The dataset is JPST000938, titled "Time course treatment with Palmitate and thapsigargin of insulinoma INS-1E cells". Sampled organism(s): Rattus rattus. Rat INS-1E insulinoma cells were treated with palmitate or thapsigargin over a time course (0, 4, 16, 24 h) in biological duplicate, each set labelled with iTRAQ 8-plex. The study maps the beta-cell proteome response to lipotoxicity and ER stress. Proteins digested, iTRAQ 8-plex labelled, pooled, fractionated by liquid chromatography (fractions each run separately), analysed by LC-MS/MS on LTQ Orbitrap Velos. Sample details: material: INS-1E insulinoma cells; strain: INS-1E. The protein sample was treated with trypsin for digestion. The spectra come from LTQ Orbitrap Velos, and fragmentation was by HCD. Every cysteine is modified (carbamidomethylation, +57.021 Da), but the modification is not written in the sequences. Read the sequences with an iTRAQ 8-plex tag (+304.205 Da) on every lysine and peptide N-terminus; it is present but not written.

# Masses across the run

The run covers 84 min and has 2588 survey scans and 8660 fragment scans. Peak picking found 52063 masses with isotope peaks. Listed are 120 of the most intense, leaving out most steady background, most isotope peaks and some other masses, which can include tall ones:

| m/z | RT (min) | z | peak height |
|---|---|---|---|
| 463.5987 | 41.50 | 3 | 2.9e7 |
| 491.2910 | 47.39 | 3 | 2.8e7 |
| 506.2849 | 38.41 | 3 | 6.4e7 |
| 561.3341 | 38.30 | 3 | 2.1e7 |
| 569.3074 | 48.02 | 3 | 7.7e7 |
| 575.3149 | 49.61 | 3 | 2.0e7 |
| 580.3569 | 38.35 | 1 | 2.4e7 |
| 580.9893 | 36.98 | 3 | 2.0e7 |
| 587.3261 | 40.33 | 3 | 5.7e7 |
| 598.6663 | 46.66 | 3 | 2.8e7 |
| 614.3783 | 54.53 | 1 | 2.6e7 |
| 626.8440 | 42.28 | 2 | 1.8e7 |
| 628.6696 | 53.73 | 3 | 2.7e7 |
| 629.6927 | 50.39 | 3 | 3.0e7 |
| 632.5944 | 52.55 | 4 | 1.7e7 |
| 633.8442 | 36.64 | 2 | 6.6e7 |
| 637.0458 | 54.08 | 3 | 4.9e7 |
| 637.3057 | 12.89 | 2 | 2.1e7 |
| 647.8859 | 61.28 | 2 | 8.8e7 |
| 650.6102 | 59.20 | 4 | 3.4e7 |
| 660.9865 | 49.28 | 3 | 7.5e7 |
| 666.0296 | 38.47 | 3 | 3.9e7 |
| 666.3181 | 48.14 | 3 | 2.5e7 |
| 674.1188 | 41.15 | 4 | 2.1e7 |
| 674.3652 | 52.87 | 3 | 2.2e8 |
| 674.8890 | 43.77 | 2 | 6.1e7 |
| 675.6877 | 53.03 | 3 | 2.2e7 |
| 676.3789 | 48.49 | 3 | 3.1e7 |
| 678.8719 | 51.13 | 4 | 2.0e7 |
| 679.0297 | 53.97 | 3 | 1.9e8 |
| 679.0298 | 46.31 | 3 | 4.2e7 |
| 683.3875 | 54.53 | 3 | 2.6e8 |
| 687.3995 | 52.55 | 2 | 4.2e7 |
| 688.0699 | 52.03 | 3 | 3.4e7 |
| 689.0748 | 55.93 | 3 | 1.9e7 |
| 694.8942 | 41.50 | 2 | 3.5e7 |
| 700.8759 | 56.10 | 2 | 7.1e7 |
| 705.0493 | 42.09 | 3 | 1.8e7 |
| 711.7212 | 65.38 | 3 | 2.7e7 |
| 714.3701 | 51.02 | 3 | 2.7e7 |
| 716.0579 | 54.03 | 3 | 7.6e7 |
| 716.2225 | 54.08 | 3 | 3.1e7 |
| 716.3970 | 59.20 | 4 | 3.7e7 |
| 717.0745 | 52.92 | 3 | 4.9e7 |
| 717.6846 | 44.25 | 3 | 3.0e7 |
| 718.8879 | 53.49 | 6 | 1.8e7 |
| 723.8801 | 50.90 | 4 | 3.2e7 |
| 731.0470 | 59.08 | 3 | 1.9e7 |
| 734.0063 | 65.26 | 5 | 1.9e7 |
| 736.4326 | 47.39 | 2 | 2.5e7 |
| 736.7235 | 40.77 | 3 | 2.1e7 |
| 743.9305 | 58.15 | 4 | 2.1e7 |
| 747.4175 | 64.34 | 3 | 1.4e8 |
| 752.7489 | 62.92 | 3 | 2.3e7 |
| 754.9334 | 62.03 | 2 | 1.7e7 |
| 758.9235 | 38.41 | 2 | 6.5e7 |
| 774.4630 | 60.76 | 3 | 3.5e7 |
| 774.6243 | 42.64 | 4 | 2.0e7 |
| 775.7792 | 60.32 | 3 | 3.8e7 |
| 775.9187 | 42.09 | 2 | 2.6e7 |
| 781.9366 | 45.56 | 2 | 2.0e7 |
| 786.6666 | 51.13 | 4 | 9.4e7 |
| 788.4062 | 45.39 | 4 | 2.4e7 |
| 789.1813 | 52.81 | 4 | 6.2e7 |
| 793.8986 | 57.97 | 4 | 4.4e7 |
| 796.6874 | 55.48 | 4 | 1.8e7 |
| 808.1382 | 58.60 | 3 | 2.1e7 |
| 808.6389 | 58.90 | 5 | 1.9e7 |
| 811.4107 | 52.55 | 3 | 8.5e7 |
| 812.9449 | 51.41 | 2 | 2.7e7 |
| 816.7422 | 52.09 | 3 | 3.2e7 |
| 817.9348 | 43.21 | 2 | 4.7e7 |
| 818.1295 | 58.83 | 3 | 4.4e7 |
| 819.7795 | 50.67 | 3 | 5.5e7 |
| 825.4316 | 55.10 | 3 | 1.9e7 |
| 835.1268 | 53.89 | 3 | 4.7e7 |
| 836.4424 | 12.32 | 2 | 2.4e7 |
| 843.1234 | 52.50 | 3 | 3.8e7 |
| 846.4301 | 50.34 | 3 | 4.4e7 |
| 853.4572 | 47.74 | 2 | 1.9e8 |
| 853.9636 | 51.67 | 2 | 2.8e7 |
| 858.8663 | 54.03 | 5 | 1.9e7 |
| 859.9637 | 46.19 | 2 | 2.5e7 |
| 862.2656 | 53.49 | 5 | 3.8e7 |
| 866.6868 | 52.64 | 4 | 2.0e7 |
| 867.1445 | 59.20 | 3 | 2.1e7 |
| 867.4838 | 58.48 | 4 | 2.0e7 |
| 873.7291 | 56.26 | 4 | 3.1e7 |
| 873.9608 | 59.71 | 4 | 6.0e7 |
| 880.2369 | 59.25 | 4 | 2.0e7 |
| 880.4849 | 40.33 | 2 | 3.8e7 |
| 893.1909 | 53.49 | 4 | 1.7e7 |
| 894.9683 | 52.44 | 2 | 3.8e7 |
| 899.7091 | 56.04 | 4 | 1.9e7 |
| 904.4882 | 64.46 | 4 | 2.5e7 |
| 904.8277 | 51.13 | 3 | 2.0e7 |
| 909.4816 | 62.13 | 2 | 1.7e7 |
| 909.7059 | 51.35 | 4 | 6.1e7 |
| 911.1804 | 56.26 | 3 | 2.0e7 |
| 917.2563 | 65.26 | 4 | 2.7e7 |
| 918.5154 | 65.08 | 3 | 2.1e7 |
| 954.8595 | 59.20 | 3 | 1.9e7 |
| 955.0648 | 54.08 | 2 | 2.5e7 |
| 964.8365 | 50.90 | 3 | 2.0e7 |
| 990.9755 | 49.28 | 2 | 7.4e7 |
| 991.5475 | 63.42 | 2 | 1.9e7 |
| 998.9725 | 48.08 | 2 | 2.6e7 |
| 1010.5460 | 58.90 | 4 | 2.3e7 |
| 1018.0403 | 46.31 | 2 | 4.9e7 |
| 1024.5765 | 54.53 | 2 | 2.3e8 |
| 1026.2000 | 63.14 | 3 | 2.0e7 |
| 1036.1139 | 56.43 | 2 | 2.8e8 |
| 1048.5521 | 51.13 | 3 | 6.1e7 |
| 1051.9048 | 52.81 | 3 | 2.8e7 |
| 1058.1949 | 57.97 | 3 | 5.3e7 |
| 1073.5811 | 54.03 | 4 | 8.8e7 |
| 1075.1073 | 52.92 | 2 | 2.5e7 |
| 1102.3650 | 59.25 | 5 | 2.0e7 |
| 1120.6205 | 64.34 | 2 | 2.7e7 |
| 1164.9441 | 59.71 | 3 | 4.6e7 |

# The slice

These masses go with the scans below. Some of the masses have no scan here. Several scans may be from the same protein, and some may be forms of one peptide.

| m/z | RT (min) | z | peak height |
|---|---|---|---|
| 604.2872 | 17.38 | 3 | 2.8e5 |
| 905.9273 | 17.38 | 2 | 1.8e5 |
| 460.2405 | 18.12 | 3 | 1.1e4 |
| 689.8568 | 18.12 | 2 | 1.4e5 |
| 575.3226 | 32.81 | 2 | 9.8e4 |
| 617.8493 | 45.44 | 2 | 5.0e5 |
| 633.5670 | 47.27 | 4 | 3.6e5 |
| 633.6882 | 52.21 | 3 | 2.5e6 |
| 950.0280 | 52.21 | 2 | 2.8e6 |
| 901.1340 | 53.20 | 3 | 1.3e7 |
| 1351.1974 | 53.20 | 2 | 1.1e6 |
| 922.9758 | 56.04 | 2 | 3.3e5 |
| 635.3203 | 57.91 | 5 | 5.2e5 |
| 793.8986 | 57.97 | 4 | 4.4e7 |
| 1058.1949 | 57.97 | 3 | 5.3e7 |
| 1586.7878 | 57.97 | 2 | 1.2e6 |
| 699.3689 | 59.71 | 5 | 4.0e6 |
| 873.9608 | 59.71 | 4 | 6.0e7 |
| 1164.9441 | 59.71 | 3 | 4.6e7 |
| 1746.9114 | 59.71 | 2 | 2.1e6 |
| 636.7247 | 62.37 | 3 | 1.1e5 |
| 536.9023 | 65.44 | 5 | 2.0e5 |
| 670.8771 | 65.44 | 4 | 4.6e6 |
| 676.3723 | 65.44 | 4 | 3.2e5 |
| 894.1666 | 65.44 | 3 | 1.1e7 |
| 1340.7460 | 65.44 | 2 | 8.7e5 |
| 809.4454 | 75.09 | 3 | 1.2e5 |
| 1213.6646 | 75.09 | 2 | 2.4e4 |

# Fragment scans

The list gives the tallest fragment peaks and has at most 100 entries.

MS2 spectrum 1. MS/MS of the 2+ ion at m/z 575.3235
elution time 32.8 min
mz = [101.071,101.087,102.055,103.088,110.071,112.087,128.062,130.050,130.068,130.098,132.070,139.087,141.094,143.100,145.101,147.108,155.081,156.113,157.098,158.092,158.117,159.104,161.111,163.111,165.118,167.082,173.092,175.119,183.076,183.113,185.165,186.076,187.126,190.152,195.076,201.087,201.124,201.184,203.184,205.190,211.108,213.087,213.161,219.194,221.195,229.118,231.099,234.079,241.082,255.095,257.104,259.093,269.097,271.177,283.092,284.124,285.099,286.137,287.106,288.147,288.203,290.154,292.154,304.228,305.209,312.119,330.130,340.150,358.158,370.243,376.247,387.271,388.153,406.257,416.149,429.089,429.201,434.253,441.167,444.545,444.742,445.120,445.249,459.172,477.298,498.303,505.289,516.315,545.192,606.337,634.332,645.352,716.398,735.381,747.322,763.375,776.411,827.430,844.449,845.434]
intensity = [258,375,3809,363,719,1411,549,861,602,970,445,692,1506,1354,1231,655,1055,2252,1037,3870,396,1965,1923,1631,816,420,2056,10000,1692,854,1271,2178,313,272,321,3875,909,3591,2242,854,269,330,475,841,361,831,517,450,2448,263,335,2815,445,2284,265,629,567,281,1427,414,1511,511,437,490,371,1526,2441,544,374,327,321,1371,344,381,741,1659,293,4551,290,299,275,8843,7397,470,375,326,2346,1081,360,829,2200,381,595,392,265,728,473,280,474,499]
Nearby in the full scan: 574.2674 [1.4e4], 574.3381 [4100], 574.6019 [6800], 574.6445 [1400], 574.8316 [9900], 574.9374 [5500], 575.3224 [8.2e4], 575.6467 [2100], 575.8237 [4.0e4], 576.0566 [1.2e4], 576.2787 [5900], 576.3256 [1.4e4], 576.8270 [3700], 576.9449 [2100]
Ion assignments: imm E 102.055, imm R-NH3 112.087, y1-NH3 158.092, y1 175.119, y2-NH3 271.177, y2 288.203, tag ion 305.209, AEE-H2O internal 312.119, AEE internal 330.130, EEV-H2O internal 340.150, EEV internal 358.158, y3-NH3 370.243, y3 387.271, a1 406.257, AEEV internal 429.201, b1 434.253, a2 477.298, y4-H2O 498.303, b2 505.289, y4 516.315, a3 606.337, b3 634.332, y5 645.352, y6 716.398, a4 735.381, b4 763.375, b5-H2O 844.449
Candidate: EAEEVLR 0.99
From: Katanin interacting protein (Katnip, F1LX85, Rattus norvegicus)

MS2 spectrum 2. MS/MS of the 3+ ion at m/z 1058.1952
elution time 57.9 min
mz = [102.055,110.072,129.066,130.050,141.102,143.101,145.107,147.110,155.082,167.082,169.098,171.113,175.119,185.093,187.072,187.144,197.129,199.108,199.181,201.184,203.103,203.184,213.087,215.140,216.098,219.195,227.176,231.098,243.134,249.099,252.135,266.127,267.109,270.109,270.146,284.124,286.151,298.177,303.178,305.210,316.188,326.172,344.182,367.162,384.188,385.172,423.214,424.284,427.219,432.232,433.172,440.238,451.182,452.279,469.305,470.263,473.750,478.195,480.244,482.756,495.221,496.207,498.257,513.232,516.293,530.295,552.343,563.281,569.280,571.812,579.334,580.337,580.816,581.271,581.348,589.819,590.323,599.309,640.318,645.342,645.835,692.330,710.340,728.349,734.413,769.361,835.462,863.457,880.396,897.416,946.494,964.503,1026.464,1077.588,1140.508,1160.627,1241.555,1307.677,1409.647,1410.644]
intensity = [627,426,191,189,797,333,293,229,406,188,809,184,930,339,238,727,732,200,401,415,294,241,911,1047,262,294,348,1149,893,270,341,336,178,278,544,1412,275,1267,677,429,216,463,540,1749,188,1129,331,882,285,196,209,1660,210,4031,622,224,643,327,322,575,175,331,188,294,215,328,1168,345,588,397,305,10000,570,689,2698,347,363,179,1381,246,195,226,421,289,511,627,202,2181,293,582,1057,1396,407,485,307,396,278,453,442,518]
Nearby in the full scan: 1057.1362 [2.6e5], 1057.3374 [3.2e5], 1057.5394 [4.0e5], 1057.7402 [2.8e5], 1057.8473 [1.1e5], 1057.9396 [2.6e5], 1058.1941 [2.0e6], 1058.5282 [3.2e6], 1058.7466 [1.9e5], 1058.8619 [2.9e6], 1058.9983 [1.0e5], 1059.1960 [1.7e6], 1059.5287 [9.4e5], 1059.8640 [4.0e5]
Ion assignments: imm E 102.055, imm H 110.072, PA-CO internal 141.102, PG internal 155.082, PA internal 169.098, TP-CO internal 171.113, y1 175.119, GE internal 187.072, TL-CO internal 187.144, TL-H2O internal 197.129, TP internal 199.108, IL-CO internal 199.181, ET-CO internal 203.103, ET-H2O internal 213.087, TL internal 215.140, TN internal 216.098, IL internal 227.176, ET internal 231.098, EI internal 243.134, EH-H2O internal 249.099, TPA-H2O internal 252.135, HQ internal 266.127, EH internal 267.109, TPA internal 270.146, PGE internal 284.124, y2-NH3 286.151, TLT-H2O internal 298.177, y2 303.178, tag ion 305.210, TLT internal 316.188, ETL-H2O internal 326.172, ETL internal 344.182, PATN internal 384.188, PGET internal 385.172, y3-NH3 423.214, a1 424.284, y3 440.238, b1 452.279, PGETL internal 498.257, PATNE internal 513.232, a2 552.343, y4 569.280, b2 580.337, b2 13C 581.348, PGETLT internal 599.309, y5 640.318, b4 734.413, y6 769.361, a5 835.462, b5 863.457, y7-NH3 880.396, y7 897.416, b6-H2O 946.494, b6 964.503, y8 1026.464, b7 1077.588, y9 1140.508, b8-H2O 1160.627, y10 1241.555, b9 1307.677, y12 1409.647, y12 13C 1410.644
Candidate: FQPGETLTEILETPATNEQEAEHQR 0.99
From: IQ motif containing GTPase activating protein 1 (Iqgap1, A0A8I6AJK7, Rattus norvegicus)

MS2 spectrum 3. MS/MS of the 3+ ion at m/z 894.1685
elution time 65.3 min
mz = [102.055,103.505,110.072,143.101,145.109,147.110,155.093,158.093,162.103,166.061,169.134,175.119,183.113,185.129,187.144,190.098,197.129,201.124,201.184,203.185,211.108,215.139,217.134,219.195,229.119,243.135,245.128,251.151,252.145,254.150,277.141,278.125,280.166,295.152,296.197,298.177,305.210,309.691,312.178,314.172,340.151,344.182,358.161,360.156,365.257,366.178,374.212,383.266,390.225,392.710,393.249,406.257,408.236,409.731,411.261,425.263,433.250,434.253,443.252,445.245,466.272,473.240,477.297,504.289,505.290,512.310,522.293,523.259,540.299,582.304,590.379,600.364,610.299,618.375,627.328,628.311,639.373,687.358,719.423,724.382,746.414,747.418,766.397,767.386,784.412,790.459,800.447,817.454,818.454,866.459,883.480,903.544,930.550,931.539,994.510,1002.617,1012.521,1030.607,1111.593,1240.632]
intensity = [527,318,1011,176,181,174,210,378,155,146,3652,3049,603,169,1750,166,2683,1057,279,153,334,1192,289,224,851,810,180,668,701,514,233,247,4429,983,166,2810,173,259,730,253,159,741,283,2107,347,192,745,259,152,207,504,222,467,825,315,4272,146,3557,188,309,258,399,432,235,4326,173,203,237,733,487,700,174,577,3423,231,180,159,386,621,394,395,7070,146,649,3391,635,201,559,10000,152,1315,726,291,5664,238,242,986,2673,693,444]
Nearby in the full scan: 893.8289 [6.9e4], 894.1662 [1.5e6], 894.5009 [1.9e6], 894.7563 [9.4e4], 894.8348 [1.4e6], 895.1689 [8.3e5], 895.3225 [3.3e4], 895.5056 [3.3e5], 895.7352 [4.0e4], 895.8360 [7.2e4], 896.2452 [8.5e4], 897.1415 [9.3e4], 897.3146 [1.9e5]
Ion assignments: imm E 102.055, imm H 110.072, y1-NH3 158.093, VP-CO internal 169.134, y1 175.119, VT-H2O internal 183.113, AL internal 185.129, TI-CO internal 187.144, VP internal 197.129, VT internal 201.124, EV-H2O internal 211.108, TI internal 215.139, PF-CO internal 217.134, EV internal 229.119, LE internal 243.135, PF internal 245.128, LH internal 251.151, PVT-H2O internal 280.166, y2-NH3 295.152, VPV internal 296.197, PVT internal 298.177, tag ion 305.210, y2 312.178, ALE internal 314.172, EVE-H2O internal 340.151, y5++ 344.182, EVE internal 358.161, PFD internal 360.156, DLH internal 366.178, y6++ 392.710, a1 406.257, y3-NH3 408.236, PVTI internal 411.261, y3 425.263, b1 434.253, VTIE internal 443.252, EVPF internal 473.240, a2 477.297, b2 505.290, y4-NH3 523.259, PVTIE internal 540.299, a3 590.379, b3-H2O 600.364, PFDLH internal 610.299, b3 618.375, PVTIEV internal 639.373, y5 687.358, a4 719.423, b4 747.418, y6-H2O 766.397, y6-NH3 767.386, y6 784.412, a5 790.459, b5-H2O 800.447, b5 818.454, y7-NH3 866.459, y7 883.480, a6 903.544, b6 931.539, y8-H2O 994.510, a7 1002.617, y8 1012.521, b7 1030.607, y9 1111.593, y10 1240.632
Candidate: EALEALVPVTIEVEVPFDLHR 0.99
From: Vigilin (Hdlbp, Q9Z1A6, Rattus norvegicus)

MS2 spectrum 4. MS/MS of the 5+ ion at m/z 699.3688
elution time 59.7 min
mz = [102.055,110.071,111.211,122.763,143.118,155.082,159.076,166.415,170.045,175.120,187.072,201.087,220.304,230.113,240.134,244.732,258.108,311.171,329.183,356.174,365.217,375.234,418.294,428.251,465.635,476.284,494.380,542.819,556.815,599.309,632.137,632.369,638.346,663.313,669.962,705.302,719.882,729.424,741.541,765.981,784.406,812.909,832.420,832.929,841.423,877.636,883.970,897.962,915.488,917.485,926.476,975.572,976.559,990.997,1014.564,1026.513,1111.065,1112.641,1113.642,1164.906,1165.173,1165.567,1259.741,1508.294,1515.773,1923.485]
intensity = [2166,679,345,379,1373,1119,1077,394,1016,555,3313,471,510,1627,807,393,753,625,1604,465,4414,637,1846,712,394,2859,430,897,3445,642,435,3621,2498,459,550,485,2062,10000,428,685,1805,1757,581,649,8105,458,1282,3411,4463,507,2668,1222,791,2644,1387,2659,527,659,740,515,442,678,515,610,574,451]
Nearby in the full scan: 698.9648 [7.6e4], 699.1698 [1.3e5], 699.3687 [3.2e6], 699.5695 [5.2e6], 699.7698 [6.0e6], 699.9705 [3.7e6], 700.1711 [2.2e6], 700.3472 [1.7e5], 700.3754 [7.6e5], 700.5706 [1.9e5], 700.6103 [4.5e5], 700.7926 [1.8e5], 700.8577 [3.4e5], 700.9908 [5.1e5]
Ion assignments: imm E 102.055, imm H 110.071, PG internal 155.082, SA internal 159.076, y1 175.120, EG internal 187.072, EA internal 201.087, SAA internal 230.113, GEA internal 258.108, AVSA internal 329.183, y7++ 365.217, y3 375.234, b1 418.294, y4 476.284, b7++ 556.815, y6 632.369, b8++ 638.346, b9++ 719.882, y7 729.424, b10++ 784.406, b11++ 812.909, b12-H2O++ 832.420, b12-H2O++ 13C 832.929, b12++ 841.423, b13++ 897.962, y9 915.488, b14-H2O++ 917.485, b14++ 926.476, b6 975.572, b6 13C 976.559, b15++ 990.997, y10 1014.564, b16++ 1026.513, b7 1112.641, y11 1113.642
Candidate: ILTVEDHYYEGGIGEAVSAAVVGEPGVTVTR 0.99
From: a variant or close relative of Transketolase (Tkt, P50137, Rattus norvegicus)

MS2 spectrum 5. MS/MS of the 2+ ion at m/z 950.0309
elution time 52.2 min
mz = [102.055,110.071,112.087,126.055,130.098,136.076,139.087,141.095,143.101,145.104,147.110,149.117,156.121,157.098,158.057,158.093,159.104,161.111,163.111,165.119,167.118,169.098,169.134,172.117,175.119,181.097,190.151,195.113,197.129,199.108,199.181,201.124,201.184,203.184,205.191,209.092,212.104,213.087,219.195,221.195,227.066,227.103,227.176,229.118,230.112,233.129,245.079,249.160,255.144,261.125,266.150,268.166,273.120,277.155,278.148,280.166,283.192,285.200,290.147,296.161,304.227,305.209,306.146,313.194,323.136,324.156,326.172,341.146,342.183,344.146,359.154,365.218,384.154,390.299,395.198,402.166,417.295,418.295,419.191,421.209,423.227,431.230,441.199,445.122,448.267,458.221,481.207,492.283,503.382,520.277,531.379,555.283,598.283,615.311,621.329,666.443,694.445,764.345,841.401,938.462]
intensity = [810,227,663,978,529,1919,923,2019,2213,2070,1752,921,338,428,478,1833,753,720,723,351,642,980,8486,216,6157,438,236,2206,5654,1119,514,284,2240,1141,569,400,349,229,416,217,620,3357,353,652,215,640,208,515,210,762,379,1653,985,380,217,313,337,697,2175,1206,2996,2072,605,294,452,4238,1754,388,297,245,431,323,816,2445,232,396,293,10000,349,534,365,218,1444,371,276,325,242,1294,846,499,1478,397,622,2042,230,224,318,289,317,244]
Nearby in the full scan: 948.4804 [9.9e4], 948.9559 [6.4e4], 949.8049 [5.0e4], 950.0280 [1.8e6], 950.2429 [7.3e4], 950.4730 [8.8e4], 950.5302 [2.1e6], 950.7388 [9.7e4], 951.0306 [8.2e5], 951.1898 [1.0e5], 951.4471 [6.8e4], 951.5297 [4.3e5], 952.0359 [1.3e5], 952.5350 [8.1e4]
Ion assignments: imm E 102.055, imm R-NH3 112.087, imm Y 136.076, y1-NH3 158.093, y1 175.119, APP internal 266.150, PVA internal 268.166, y2-NH3 273.120, y2 290.147, tag ion 305.209, PPE-H2O internal 306.146, PPE internal 324.156, EPV internal 326.172, VED internal 344.146, PVAP internal 365.218, a1 390.299, APPE internal 395.198, y3-NH3 402.166, b1 418.295, y3 419.191, y7++ 421.209, PEPV internal 423.227, YPVA internal 431.230, PVED internal 441.199, a2 503.382, PPEPV internal 520.277, b2 531.379, y5-NH3 598.283, y5 615.311, a3 666.443, b3 694.445, y7 841.401, y8 938.462
Candidate: LLYPVAPPEPVEDR 0.99
From: Ras GTPase-activating protein 1 (Rasa1, P50904, Rattus norvegicus)

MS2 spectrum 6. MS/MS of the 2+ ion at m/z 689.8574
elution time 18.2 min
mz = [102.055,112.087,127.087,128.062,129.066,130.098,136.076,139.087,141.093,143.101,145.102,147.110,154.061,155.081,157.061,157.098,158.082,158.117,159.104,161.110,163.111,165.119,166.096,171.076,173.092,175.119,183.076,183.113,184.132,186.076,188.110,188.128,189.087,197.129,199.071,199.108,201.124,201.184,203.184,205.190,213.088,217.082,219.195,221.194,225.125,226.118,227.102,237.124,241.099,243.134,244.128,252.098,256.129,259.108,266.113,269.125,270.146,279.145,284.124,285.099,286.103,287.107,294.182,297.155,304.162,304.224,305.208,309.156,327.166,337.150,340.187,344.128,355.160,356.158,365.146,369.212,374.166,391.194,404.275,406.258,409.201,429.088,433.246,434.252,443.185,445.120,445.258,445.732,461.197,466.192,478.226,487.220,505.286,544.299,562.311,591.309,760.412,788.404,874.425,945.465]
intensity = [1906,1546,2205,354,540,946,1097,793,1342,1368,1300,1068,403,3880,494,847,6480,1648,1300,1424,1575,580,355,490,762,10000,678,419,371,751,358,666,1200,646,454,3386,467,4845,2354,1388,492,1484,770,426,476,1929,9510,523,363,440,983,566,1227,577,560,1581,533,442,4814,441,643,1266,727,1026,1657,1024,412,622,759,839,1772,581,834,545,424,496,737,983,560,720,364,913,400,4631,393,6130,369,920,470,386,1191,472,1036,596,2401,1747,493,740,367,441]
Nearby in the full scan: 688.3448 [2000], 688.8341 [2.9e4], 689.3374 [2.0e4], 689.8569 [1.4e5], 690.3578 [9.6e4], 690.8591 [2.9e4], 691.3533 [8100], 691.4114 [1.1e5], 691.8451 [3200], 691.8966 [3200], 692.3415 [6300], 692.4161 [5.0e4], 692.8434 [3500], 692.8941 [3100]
Ion assignments: imm E 102.055, imm R-NH3 112.087, y1 175.119, AGP internal 226.118, GPE-H2O internal 266.113, GPE internal 284.124, y2 304.162, tag ion 305.208, PEL internal 340.187, AGPE internal 355.160, y3-NH3 374.166, y3 391.194, a1 406.258, y7++ 409.201, b1 434.252, y4-NH3 461.197, y4 478.226, b2 505.286, b3-H2O 544.299, b3 562.311, y5 591.309, a5 760.412, b5 788.404, y8 874.425, y9 945.465
Candidate: EAGPELSSER 0.99
From: Rho guanine nucleotide exchange factor 40 (Arhgef40, A0A8I5ZUE2, Rattus norvegicus)

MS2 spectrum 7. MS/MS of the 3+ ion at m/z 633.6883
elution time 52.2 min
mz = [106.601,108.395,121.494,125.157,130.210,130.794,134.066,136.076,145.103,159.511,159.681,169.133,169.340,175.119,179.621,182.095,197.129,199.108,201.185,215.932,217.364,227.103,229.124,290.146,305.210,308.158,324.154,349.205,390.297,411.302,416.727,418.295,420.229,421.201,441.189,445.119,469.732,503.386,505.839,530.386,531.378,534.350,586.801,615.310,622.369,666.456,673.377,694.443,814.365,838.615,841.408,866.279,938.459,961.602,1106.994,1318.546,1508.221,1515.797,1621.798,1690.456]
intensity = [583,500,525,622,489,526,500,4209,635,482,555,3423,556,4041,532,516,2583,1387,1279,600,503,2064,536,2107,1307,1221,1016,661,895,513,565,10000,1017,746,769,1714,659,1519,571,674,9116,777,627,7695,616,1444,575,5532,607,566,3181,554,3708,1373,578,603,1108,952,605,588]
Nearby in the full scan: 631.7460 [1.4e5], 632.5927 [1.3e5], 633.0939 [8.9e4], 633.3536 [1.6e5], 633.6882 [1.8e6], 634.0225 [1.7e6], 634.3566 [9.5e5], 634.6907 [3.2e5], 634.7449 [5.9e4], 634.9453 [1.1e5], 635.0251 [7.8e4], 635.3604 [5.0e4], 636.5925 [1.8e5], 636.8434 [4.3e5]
The same neutral mass as scan 5, at another charge and at about the same time. The peaks in common include that scan's b2, b3, y1, y2, y5, y7, y7++ and y8.
Ion assignments: imm Y 136.076, PV-CO internal 169.133, y1 175.119, PV internal 197.129, PE-CO internal 199.108, PE internal 227.103, y2 290.146, tag ion 305.210, y5++ 308.158, PPE internal 324.154, a1 390.297, b1 418.295, y7++ 421.201, y8++ 469.732, a2 503.386, b2 531.378, y5 615.310, a3 666.456, b3 694.443, y7 841.408, y8 938.459, b6 961.602
Candidate: LLYPVAPPEPVEDR 0.99
From: Ras GTPase-activating protein 1 (Rasa1, P50904, Rattus norvegicus)

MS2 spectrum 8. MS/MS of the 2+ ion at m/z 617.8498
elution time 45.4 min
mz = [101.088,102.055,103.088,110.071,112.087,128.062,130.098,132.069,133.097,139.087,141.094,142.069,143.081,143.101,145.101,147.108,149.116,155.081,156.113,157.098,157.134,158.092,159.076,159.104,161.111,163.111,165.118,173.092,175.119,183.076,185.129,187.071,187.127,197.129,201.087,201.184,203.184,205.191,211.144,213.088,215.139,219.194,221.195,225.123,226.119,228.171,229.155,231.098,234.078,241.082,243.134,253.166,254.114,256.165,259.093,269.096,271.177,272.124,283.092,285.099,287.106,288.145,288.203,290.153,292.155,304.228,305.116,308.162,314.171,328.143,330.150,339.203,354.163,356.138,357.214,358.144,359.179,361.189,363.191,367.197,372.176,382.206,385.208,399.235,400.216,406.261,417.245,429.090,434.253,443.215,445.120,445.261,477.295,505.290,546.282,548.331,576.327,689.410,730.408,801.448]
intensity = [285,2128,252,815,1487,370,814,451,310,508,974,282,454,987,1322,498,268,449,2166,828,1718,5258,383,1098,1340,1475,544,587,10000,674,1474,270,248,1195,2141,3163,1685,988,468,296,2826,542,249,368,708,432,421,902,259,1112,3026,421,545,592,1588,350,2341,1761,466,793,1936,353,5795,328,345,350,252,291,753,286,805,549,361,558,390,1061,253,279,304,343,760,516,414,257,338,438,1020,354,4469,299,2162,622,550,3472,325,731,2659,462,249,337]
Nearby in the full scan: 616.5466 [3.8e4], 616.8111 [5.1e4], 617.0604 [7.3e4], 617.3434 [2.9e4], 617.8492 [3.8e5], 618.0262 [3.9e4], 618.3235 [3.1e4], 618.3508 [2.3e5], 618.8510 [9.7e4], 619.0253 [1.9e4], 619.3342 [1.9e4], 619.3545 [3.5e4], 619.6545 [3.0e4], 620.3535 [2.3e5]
Ion assignments: imm E 102.055, imm R-NH3 112.087, y1-NH3 158.092, y1 175.119, AAL internal 256.165, y2-NH3 271.177, y2 288.203, ALE internal 314.171, LEE-H2O internal 354.163, LEE internal 372.176, AALE internal 385.208, y3-H2O 399.235, y3-NH3 400.216, a1 406.261, y3 417.245, b1 434.253, ALEE internal 443.215, a2 477.295, b2 505.290, y4 546.282, a3 548.331, b3 576.327, b4 689.410, y6 730.408, y7 801.448
Candidate: EAALEELR 0.99
From: Ligand-dependent nuclear receptor-interacting factor 1 (Lrif1, Q499M7, Rattus norvegicus)

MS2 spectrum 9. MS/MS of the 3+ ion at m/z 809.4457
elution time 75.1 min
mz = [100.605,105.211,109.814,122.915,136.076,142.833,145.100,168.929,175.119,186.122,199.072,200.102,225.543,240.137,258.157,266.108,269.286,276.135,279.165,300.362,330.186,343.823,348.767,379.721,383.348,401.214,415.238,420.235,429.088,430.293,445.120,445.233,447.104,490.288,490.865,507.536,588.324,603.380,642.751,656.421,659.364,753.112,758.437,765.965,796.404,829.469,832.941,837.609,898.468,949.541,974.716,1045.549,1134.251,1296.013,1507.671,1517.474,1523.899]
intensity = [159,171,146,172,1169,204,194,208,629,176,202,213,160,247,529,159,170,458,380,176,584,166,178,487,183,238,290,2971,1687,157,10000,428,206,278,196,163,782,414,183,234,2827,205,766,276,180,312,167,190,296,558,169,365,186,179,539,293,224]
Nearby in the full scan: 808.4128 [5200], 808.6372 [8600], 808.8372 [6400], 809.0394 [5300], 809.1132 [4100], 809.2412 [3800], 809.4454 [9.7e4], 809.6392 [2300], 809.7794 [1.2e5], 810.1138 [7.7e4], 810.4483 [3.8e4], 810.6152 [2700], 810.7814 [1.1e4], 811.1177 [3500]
Ion assignments: imm Y 136.076, y1 175.119, y3-H2O++ 186.122, PAA internal 240.137, y2-H2O 258.157, b1 420.235, y4 490.288, b3 588.324, y5 603.380, y6-H2O 656.421, b4 659.364, b5 758.437, b6 829.469, b7-H2O 898.468, y8 949.541, b8 1045.549
Candidate: DPAAVASELGYVFQAITLTR 0.99
From: Uroporphyrinogen decarboxylase (Urod, P32362, Rattus norvegicus)

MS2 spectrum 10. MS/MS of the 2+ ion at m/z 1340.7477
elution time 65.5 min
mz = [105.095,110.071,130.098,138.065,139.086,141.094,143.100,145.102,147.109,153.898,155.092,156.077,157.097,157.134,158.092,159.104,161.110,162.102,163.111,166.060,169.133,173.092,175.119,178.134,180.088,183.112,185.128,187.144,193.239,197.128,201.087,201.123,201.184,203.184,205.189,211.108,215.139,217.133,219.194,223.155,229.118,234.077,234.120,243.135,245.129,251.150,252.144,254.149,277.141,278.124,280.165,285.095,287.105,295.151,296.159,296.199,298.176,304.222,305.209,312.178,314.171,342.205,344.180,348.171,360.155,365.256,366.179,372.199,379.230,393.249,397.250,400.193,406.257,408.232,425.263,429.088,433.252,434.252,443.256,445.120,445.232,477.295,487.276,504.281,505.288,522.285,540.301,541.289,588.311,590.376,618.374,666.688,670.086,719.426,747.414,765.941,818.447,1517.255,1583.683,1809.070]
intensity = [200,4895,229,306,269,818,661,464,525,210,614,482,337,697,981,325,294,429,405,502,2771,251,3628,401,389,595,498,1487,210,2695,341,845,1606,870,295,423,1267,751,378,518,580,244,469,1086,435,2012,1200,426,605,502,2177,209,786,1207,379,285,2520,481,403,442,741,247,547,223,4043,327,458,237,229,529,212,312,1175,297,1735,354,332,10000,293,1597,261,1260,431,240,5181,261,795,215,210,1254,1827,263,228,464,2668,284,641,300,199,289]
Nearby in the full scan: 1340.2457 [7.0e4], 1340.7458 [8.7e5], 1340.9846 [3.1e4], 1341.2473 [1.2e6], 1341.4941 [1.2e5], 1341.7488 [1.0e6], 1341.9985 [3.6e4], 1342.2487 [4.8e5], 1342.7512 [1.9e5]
The same neutral mass as scan 3, at another charge and at about the same time. The peaks in common include scan 3's b1, b2, b3, b4, b5, y1, y2 and y3.
Ion assignments: imm H 110.071, AL-CO internal 157.134, y1-NH3 158.092, VP-CO internal 169.133, EA-CO internal 173.092, y1 175.119, VT-H2O internal 183.112, AL internal 185.128, TI-CO internal 187.144, VP internal 197.128, EA internal 201.087, VT internal 201.123, EV-H2O internal 211.108, TI internal 215.139, PF-CO internal 217.133, LH-CO internal 223.155, EV internal 229.118, LE internal 243.135, PF internal 245.129, LH internal 251.150, PVT-H2O internal 280.165, y2-NH3 295.151, ALE-H2O internal 296.159, VPV internal 296.199, PVT internal 298.176, tag ion 305.209, y2 312.178, ALE internal 314.171, IEV internal 342.205, TIE internal 344.180, PFD internal 360.155, DLH internal 366.179, VPVT internal 397.250, a1 406.257, y3-NH3 408.232, y3 425.263, b1 434.252, a2 477.295, b2-H2O 487.276, b2 505.288, y4-H2O 522.285, y4 540.301, a3 590.376, b3 618.374, a4 719.426, b4 747.414, b5 818.447
Candidate: EALEALVPVTIEVEVPFDLHR 0.90
From: Vigilin (Hdlbp, Q9Z1A6, Rattus norvegicus)

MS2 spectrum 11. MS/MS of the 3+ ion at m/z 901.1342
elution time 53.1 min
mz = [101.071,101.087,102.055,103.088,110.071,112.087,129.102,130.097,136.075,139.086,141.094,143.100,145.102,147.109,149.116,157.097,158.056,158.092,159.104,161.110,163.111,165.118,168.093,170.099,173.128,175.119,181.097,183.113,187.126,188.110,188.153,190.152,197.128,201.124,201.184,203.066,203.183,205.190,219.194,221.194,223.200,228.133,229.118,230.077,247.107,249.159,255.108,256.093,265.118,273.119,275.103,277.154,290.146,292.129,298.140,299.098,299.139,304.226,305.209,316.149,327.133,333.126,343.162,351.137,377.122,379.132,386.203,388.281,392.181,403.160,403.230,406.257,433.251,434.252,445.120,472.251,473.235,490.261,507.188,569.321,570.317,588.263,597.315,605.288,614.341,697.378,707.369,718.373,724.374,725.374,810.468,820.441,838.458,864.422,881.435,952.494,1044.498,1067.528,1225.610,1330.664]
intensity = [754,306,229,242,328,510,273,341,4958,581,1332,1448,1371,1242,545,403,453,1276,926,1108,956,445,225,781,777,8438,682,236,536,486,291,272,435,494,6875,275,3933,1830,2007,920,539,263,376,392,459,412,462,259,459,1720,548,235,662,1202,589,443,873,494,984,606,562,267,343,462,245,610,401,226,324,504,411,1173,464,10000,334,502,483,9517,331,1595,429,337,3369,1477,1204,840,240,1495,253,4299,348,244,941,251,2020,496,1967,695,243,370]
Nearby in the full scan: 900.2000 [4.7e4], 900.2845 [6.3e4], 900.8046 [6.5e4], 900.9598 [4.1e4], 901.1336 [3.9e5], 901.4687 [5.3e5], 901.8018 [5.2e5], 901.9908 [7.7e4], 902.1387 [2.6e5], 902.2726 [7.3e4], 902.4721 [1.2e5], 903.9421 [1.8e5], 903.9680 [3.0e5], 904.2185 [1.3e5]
Ion assignments: imm Q 101.071, imm E 102.055, imm R-NH3 112.087, imm Y 136.075, y1-NH3 158.092, SL-CO internal 173.128, y1 175.119, SL-H2O internal 183.113, SL internal 201.124, DS internal 203.066, LN internal 228.133, LD internal 229.118, ND internal 230.077, YL-CO internal 249.159, y2-NH3 273.119, YL internal 277.154, y2 290.146, YQ internal 292.129, LDS-H2O internal 298.140, YY-CO internal 299.139, tag ion 305.209, LDS internal 316.149, YY internal 327.133, LND internal 343.162, y3-NH3 386.203, YLD internal 392.181, y3 403.230, a1 406.257, b1 434.252, y4-H2O 472.251, y4-NH3 473.235, y4 490.261, a2 569.321, a2 13C 570.317, y5-NH3 588.263, b2 597.315, y5 605.288, a3 697.378, b3-H2O 707.369, y6 718.373, b3 725.374, a4 810.468, b4 838.458, y7 881.435, b5 952.494, y8 1044.498, b6 1067.528, b8 1225.610
Candidate: EYQLNDSAKYYLDSLDR 0.99
From: Guanine nucleotide-binding protein G(o) subunit alpha (Gnao1, P59215, Rattus norvegicus)

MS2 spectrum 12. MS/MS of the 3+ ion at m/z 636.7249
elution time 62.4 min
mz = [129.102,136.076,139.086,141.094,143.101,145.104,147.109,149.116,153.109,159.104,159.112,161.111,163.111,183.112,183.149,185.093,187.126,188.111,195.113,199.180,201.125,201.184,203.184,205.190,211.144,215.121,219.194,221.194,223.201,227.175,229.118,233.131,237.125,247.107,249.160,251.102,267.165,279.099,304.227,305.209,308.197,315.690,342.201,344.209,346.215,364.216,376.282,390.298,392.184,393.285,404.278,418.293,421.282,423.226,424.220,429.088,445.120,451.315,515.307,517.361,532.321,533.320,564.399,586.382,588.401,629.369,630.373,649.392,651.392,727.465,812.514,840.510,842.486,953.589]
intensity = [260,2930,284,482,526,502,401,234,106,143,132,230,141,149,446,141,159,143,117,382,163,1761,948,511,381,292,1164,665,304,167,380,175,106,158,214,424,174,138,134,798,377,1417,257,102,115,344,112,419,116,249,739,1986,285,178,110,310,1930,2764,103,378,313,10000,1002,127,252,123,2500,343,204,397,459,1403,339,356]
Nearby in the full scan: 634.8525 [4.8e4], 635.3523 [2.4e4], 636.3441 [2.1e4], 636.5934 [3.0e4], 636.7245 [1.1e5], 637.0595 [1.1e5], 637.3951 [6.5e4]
Ion assignments: imm Y 136.076, PL-CO internal 183.149, PP internal 195.113, LI-CO internal 199.180, ID-CO internal 201.125, PL internal 211.144, LI internal 227.175, ID internal 229.118, DY-CO internal 251.102, DY internal 279.099, tag ion 305.209, PPL internal 308.197, IID internal 342.201, a1 390.298, IDY internal 392.184, b1 418.293, PPLI internal 421.282, DPPL internal 423.226, y1 451.315, b2-H2O 515.307, b2 533.320, y2 564.399, b3 630.373, PPLIID internal 649.392, y3 727.465, a5 812.514, b5 840.510, y4 842.486, b6 953.589
Candidate: IDPPLIIDYLK 0.99
From: Poly [ADP-ribose] polymerase (Parp14, F1LZ05, Rattus norvegicus)

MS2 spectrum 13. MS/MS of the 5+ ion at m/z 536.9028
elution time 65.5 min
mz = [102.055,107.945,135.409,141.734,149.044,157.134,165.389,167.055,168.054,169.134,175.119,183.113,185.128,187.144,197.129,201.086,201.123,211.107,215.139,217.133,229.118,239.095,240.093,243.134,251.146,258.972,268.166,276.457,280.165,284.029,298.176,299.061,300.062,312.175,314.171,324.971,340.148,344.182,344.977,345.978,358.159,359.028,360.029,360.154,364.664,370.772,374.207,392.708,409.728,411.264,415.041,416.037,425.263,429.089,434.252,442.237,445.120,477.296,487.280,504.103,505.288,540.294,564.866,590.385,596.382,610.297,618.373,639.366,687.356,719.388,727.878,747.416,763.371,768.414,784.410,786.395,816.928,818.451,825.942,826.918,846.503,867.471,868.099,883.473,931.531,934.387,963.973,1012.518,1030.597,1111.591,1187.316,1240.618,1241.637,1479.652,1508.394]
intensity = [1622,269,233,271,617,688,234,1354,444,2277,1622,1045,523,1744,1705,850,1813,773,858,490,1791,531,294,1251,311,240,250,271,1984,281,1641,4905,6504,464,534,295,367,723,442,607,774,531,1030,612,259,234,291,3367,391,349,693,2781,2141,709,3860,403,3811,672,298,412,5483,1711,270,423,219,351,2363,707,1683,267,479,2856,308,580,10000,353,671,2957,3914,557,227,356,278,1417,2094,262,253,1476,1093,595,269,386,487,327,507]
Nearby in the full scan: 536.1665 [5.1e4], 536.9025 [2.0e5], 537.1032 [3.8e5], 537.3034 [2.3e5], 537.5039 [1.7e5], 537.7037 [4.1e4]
The same neutral mass as scan 10, in a different charge state and at about the same time. Shared peaks include scan 10's b2, b3, b4, b5, y1, y2, y3 and y4.
Ion assignments: imm E 102.055, AL-CO internal 157.134, VP-CO internal 169.134, y1 175.119, VT-H2O internal 183.113, AL internal 185.128, TI-CO internal 187.144, VP internal 197.129, EA internal 201.086, VT internal 201.123, EV-H2O internal 211.107, TI internal 215.139, EV internal 229.118, LE internal 243.134, LH internal 251.146, PVT-H2O internal 280.165, PVT internal 298.176, y2 312.175, ALE internal 314.171, EVE-H2O internal 340.148, y5++ 344.182, EVE internal 358.159, PFD internal 360.154, y6++ 392.708, PVTI internal 411.264, y3 425.263, b1 434.252, y7++ 442.237, a2 477.296, b2-H2O 487.280, b2 505.288, y4 540.294, a3 590.385, PFDLH internal 610.297, b3 618.373, PVTIEV internal 639.366, y5 687.356, y12++ 727.878, b4 747.416, y13-H2O++ 768.414, y6 784.410, y14-H2O++ 816.928, b5 818.451, y14++ 825.942, y7 883.473, b6 931.531, y8 1012.518, b7 1030.597, y9 1111.591, y10 1240.618, y10 13C 1241.637
Candidate: EALEALVPVTIEVEVPFDLHR 0.99
From: Vigilin (Hdlbp, Q9Z1A6, Rattus norvegicus)

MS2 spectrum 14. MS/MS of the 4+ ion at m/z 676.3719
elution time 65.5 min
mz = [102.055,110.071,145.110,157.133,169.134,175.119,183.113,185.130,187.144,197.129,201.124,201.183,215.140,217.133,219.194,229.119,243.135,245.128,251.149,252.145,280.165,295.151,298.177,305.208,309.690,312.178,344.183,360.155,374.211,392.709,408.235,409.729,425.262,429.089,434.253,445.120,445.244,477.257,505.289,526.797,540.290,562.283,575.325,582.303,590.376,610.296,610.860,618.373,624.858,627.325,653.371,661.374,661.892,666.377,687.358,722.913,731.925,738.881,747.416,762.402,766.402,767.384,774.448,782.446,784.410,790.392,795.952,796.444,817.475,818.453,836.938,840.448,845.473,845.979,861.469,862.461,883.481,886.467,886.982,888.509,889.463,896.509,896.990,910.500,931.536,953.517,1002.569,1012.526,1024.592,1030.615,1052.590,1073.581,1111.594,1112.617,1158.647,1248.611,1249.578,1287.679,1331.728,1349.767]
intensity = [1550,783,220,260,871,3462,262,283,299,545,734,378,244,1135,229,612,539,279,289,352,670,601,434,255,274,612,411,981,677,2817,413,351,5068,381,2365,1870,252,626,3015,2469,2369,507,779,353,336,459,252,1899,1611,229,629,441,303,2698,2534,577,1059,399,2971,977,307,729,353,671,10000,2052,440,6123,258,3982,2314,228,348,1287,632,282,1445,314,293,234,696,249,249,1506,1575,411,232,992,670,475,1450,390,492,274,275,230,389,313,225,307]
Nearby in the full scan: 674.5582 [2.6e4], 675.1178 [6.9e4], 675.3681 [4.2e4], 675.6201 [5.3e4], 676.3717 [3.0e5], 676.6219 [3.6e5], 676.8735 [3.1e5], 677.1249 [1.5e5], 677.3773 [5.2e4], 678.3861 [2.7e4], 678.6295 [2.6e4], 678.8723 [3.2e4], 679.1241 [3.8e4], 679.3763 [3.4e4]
Ion assignments: -
Candidate: unassigned

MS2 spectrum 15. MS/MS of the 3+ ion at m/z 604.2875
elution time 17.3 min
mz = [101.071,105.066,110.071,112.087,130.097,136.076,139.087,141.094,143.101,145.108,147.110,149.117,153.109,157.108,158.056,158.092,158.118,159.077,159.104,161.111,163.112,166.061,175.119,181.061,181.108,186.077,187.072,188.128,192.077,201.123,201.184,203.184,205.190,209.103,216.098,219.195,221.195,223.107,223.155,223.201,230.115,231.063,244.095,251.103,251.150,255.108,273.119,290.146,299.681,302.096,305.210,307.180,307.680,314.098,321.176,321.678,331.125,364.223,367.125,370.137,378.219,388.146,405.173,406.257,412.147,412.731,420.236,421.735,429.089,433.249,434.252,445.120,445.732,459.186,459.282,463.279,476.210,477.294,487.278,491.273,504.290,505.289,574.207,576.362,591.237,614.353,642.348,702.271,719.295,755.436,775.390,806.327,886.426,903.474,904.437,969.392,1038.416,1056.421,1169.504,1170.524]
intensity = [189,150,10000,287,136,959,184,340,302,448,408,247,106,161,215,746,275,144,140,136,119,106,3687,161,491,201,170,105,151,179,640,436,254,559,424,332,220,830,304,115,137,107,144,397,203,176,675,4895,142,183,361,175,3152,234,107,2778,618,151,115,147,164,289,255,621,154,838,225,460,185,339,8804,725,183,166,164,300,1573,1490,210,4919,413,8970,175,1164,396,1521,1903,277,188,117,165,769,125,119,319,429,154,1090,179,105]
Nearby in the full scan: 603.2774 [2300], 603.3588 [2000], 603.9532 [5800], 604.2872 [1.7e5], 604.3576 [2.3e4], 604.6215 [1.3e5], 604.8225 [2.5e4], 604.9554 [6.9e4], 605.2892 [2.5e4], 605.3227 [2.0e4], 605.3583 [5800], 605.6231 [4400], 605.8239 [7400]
Ion assignments: imm Q 101.071, imm H 110.071, imm R-NH3 112.087, imm Y 136.076, y1-H2O 157.108, y1-NH3 158.092, DA-CO internal 159.077, y1 175.119, AH-CO internal 181.108, DA internal 187.072, IS internal 201.123, AH internal 209.103, SQ internal 216.098, SY-CO internal 223.107, HI-CO internal 223.155, DD internal 231.063, QD internal 244.095, SY internal 251.103, HI internal 251.150, y2-NH3 273.119, y2 290.146, DAD internal 302.096, tag ion 305.210, b3++ 321.678, SQD internal 331.125, b4++ 378.219, y3-NH3 388.146, y3 405.173, a1 406.257, b5-H2O++ 412.731, b5++ 421.735, b1 434.252, y4-NH3 459.186, y4 476.210, a2 477.294, b2-H2O 487.278, b2 505.289, y5-NH3 574.207, y5 591.237, a3 614.353, b3 642.348, y6-NH3 702.271, y6 719.295, b4 755.436, y7 806.327, y8 969.392, y9-H2O 1038.416, y9 1056.421, y10 1169.504, y10 13C 1170.524
Candidate: EAHISYSQDADDR 0.99
From: Alkyldihydroxyacetonephosphate synthase, peroxisomal (Agps, Q9EQR2, Rattus norvegicus)

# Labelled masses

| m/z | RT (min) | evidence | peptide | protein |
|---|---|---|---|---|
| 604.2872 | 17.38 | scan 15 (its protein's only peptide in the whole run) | EAHISYSQDADDR | Agps (rests on one peptide) |
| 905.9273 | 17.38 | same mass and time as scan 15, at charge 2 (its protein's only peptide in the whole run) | EAHISYSQDADDR | Agps (rests on one peptide) |
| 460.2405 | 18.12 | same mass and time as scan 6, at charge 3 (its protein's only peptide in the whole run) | EAGPELSSER | Arhgef40 (rests on one peptide) |
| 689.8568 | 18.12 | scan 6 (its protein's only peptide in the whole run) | EAGPELSSER | Arhgef40 (rests on one peptide) |
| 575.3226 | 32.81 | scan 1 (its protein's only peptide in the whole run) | EAEEVLR | Katnip (rests on one peptide) |
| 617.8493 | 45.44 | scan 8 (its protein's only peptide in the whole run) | EAALEELR | Lrif1 (rests on one peptide) |
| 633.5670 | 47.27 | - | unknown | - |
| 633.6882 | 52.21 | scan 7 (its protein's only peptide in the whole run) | LLYPVAPPEPVEDR | Rasa1 (rests on one peptide) |
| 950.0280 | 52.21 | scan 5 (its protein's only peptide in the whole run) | LLYPVAPPEPVEDR | Rasa1 (rests on one peptide) |
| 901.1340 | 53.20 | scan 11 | EYQLNDSAKYYLDSLDR | Gnao1 |
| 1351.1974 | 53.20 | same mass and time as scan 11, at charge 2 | EYQLNDSAKYYLDSLDR | Gnao1 |
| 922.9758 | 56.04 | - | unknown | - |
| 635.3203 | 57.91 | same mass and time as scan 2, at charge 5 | FQPGETLTEILETPATNEQEAEHQR | Iqgap1 |
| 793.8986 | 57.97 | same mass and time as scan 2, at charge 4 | FQPGETLTEILETPATNEQEAEHQR | Iqgap1 |
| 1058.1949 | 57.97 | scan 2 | FQPGETLTEILETPATNEQEAEHQR | Iqgap1 |
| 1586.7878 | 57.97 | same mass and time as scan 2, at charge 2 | FQPGETLTEILETPATNEQEAEHQR | Iqgap1 |
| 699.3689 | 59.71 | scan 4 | ILTVEDHYYEGGIGEAVSAAVVGEPGVTVTR | a variant or close relative of Tkt |
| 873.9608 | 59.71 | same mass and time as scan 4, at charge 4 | ILTVEDHYYEGGIGEAVSAAVVGEPGVTVTR | a variant or close relative of Tkt |
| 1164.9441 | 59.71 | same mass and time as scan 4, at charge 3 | ILTVEDHYYEGGIGEAVSAAVVGEPGVTVTR | a variant or close relative of Tkt |
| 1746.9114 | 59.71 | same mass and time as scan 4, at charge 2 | ILTVEDHYYEGGIGEAVSAAVVGEPGVTVTR | a variant or close relative of Tkt |
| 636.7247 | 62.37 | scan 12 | IDPPLIIDYLK | Parp14 |
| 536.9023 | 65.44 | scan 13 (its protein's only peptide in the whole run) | EALEALVPVTIEVEVPFDLHR | Hdlbp (rests on one peptide) |
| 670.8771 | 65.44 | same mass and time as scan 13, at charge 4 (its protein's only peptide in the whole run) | EALEALVPVTIEVEVPFDLHR | Hdlbp (rests on one peptide) |
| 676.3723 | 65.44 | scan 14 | unknown | - |
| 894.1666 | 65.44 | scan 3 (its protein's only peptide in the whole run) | EALEALVPVTIEVEVPFDLHR | Hdlbp (rests on one peptide) |
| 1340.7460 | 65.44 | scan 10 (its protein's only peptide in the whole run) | EALEALVPVTIEVEVPFDLHR | Hdlbp (rests on one peptide) |
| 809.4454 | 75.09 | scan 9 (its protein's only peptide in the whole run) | DPAAVASELGYVFQAITLTR | Urod (rests on one peptide) |
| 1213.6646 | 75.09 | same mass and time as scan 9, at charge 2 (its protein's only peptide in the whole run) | DPAAVASELGYVFQAITLTR | Urod (rests on one peptide) |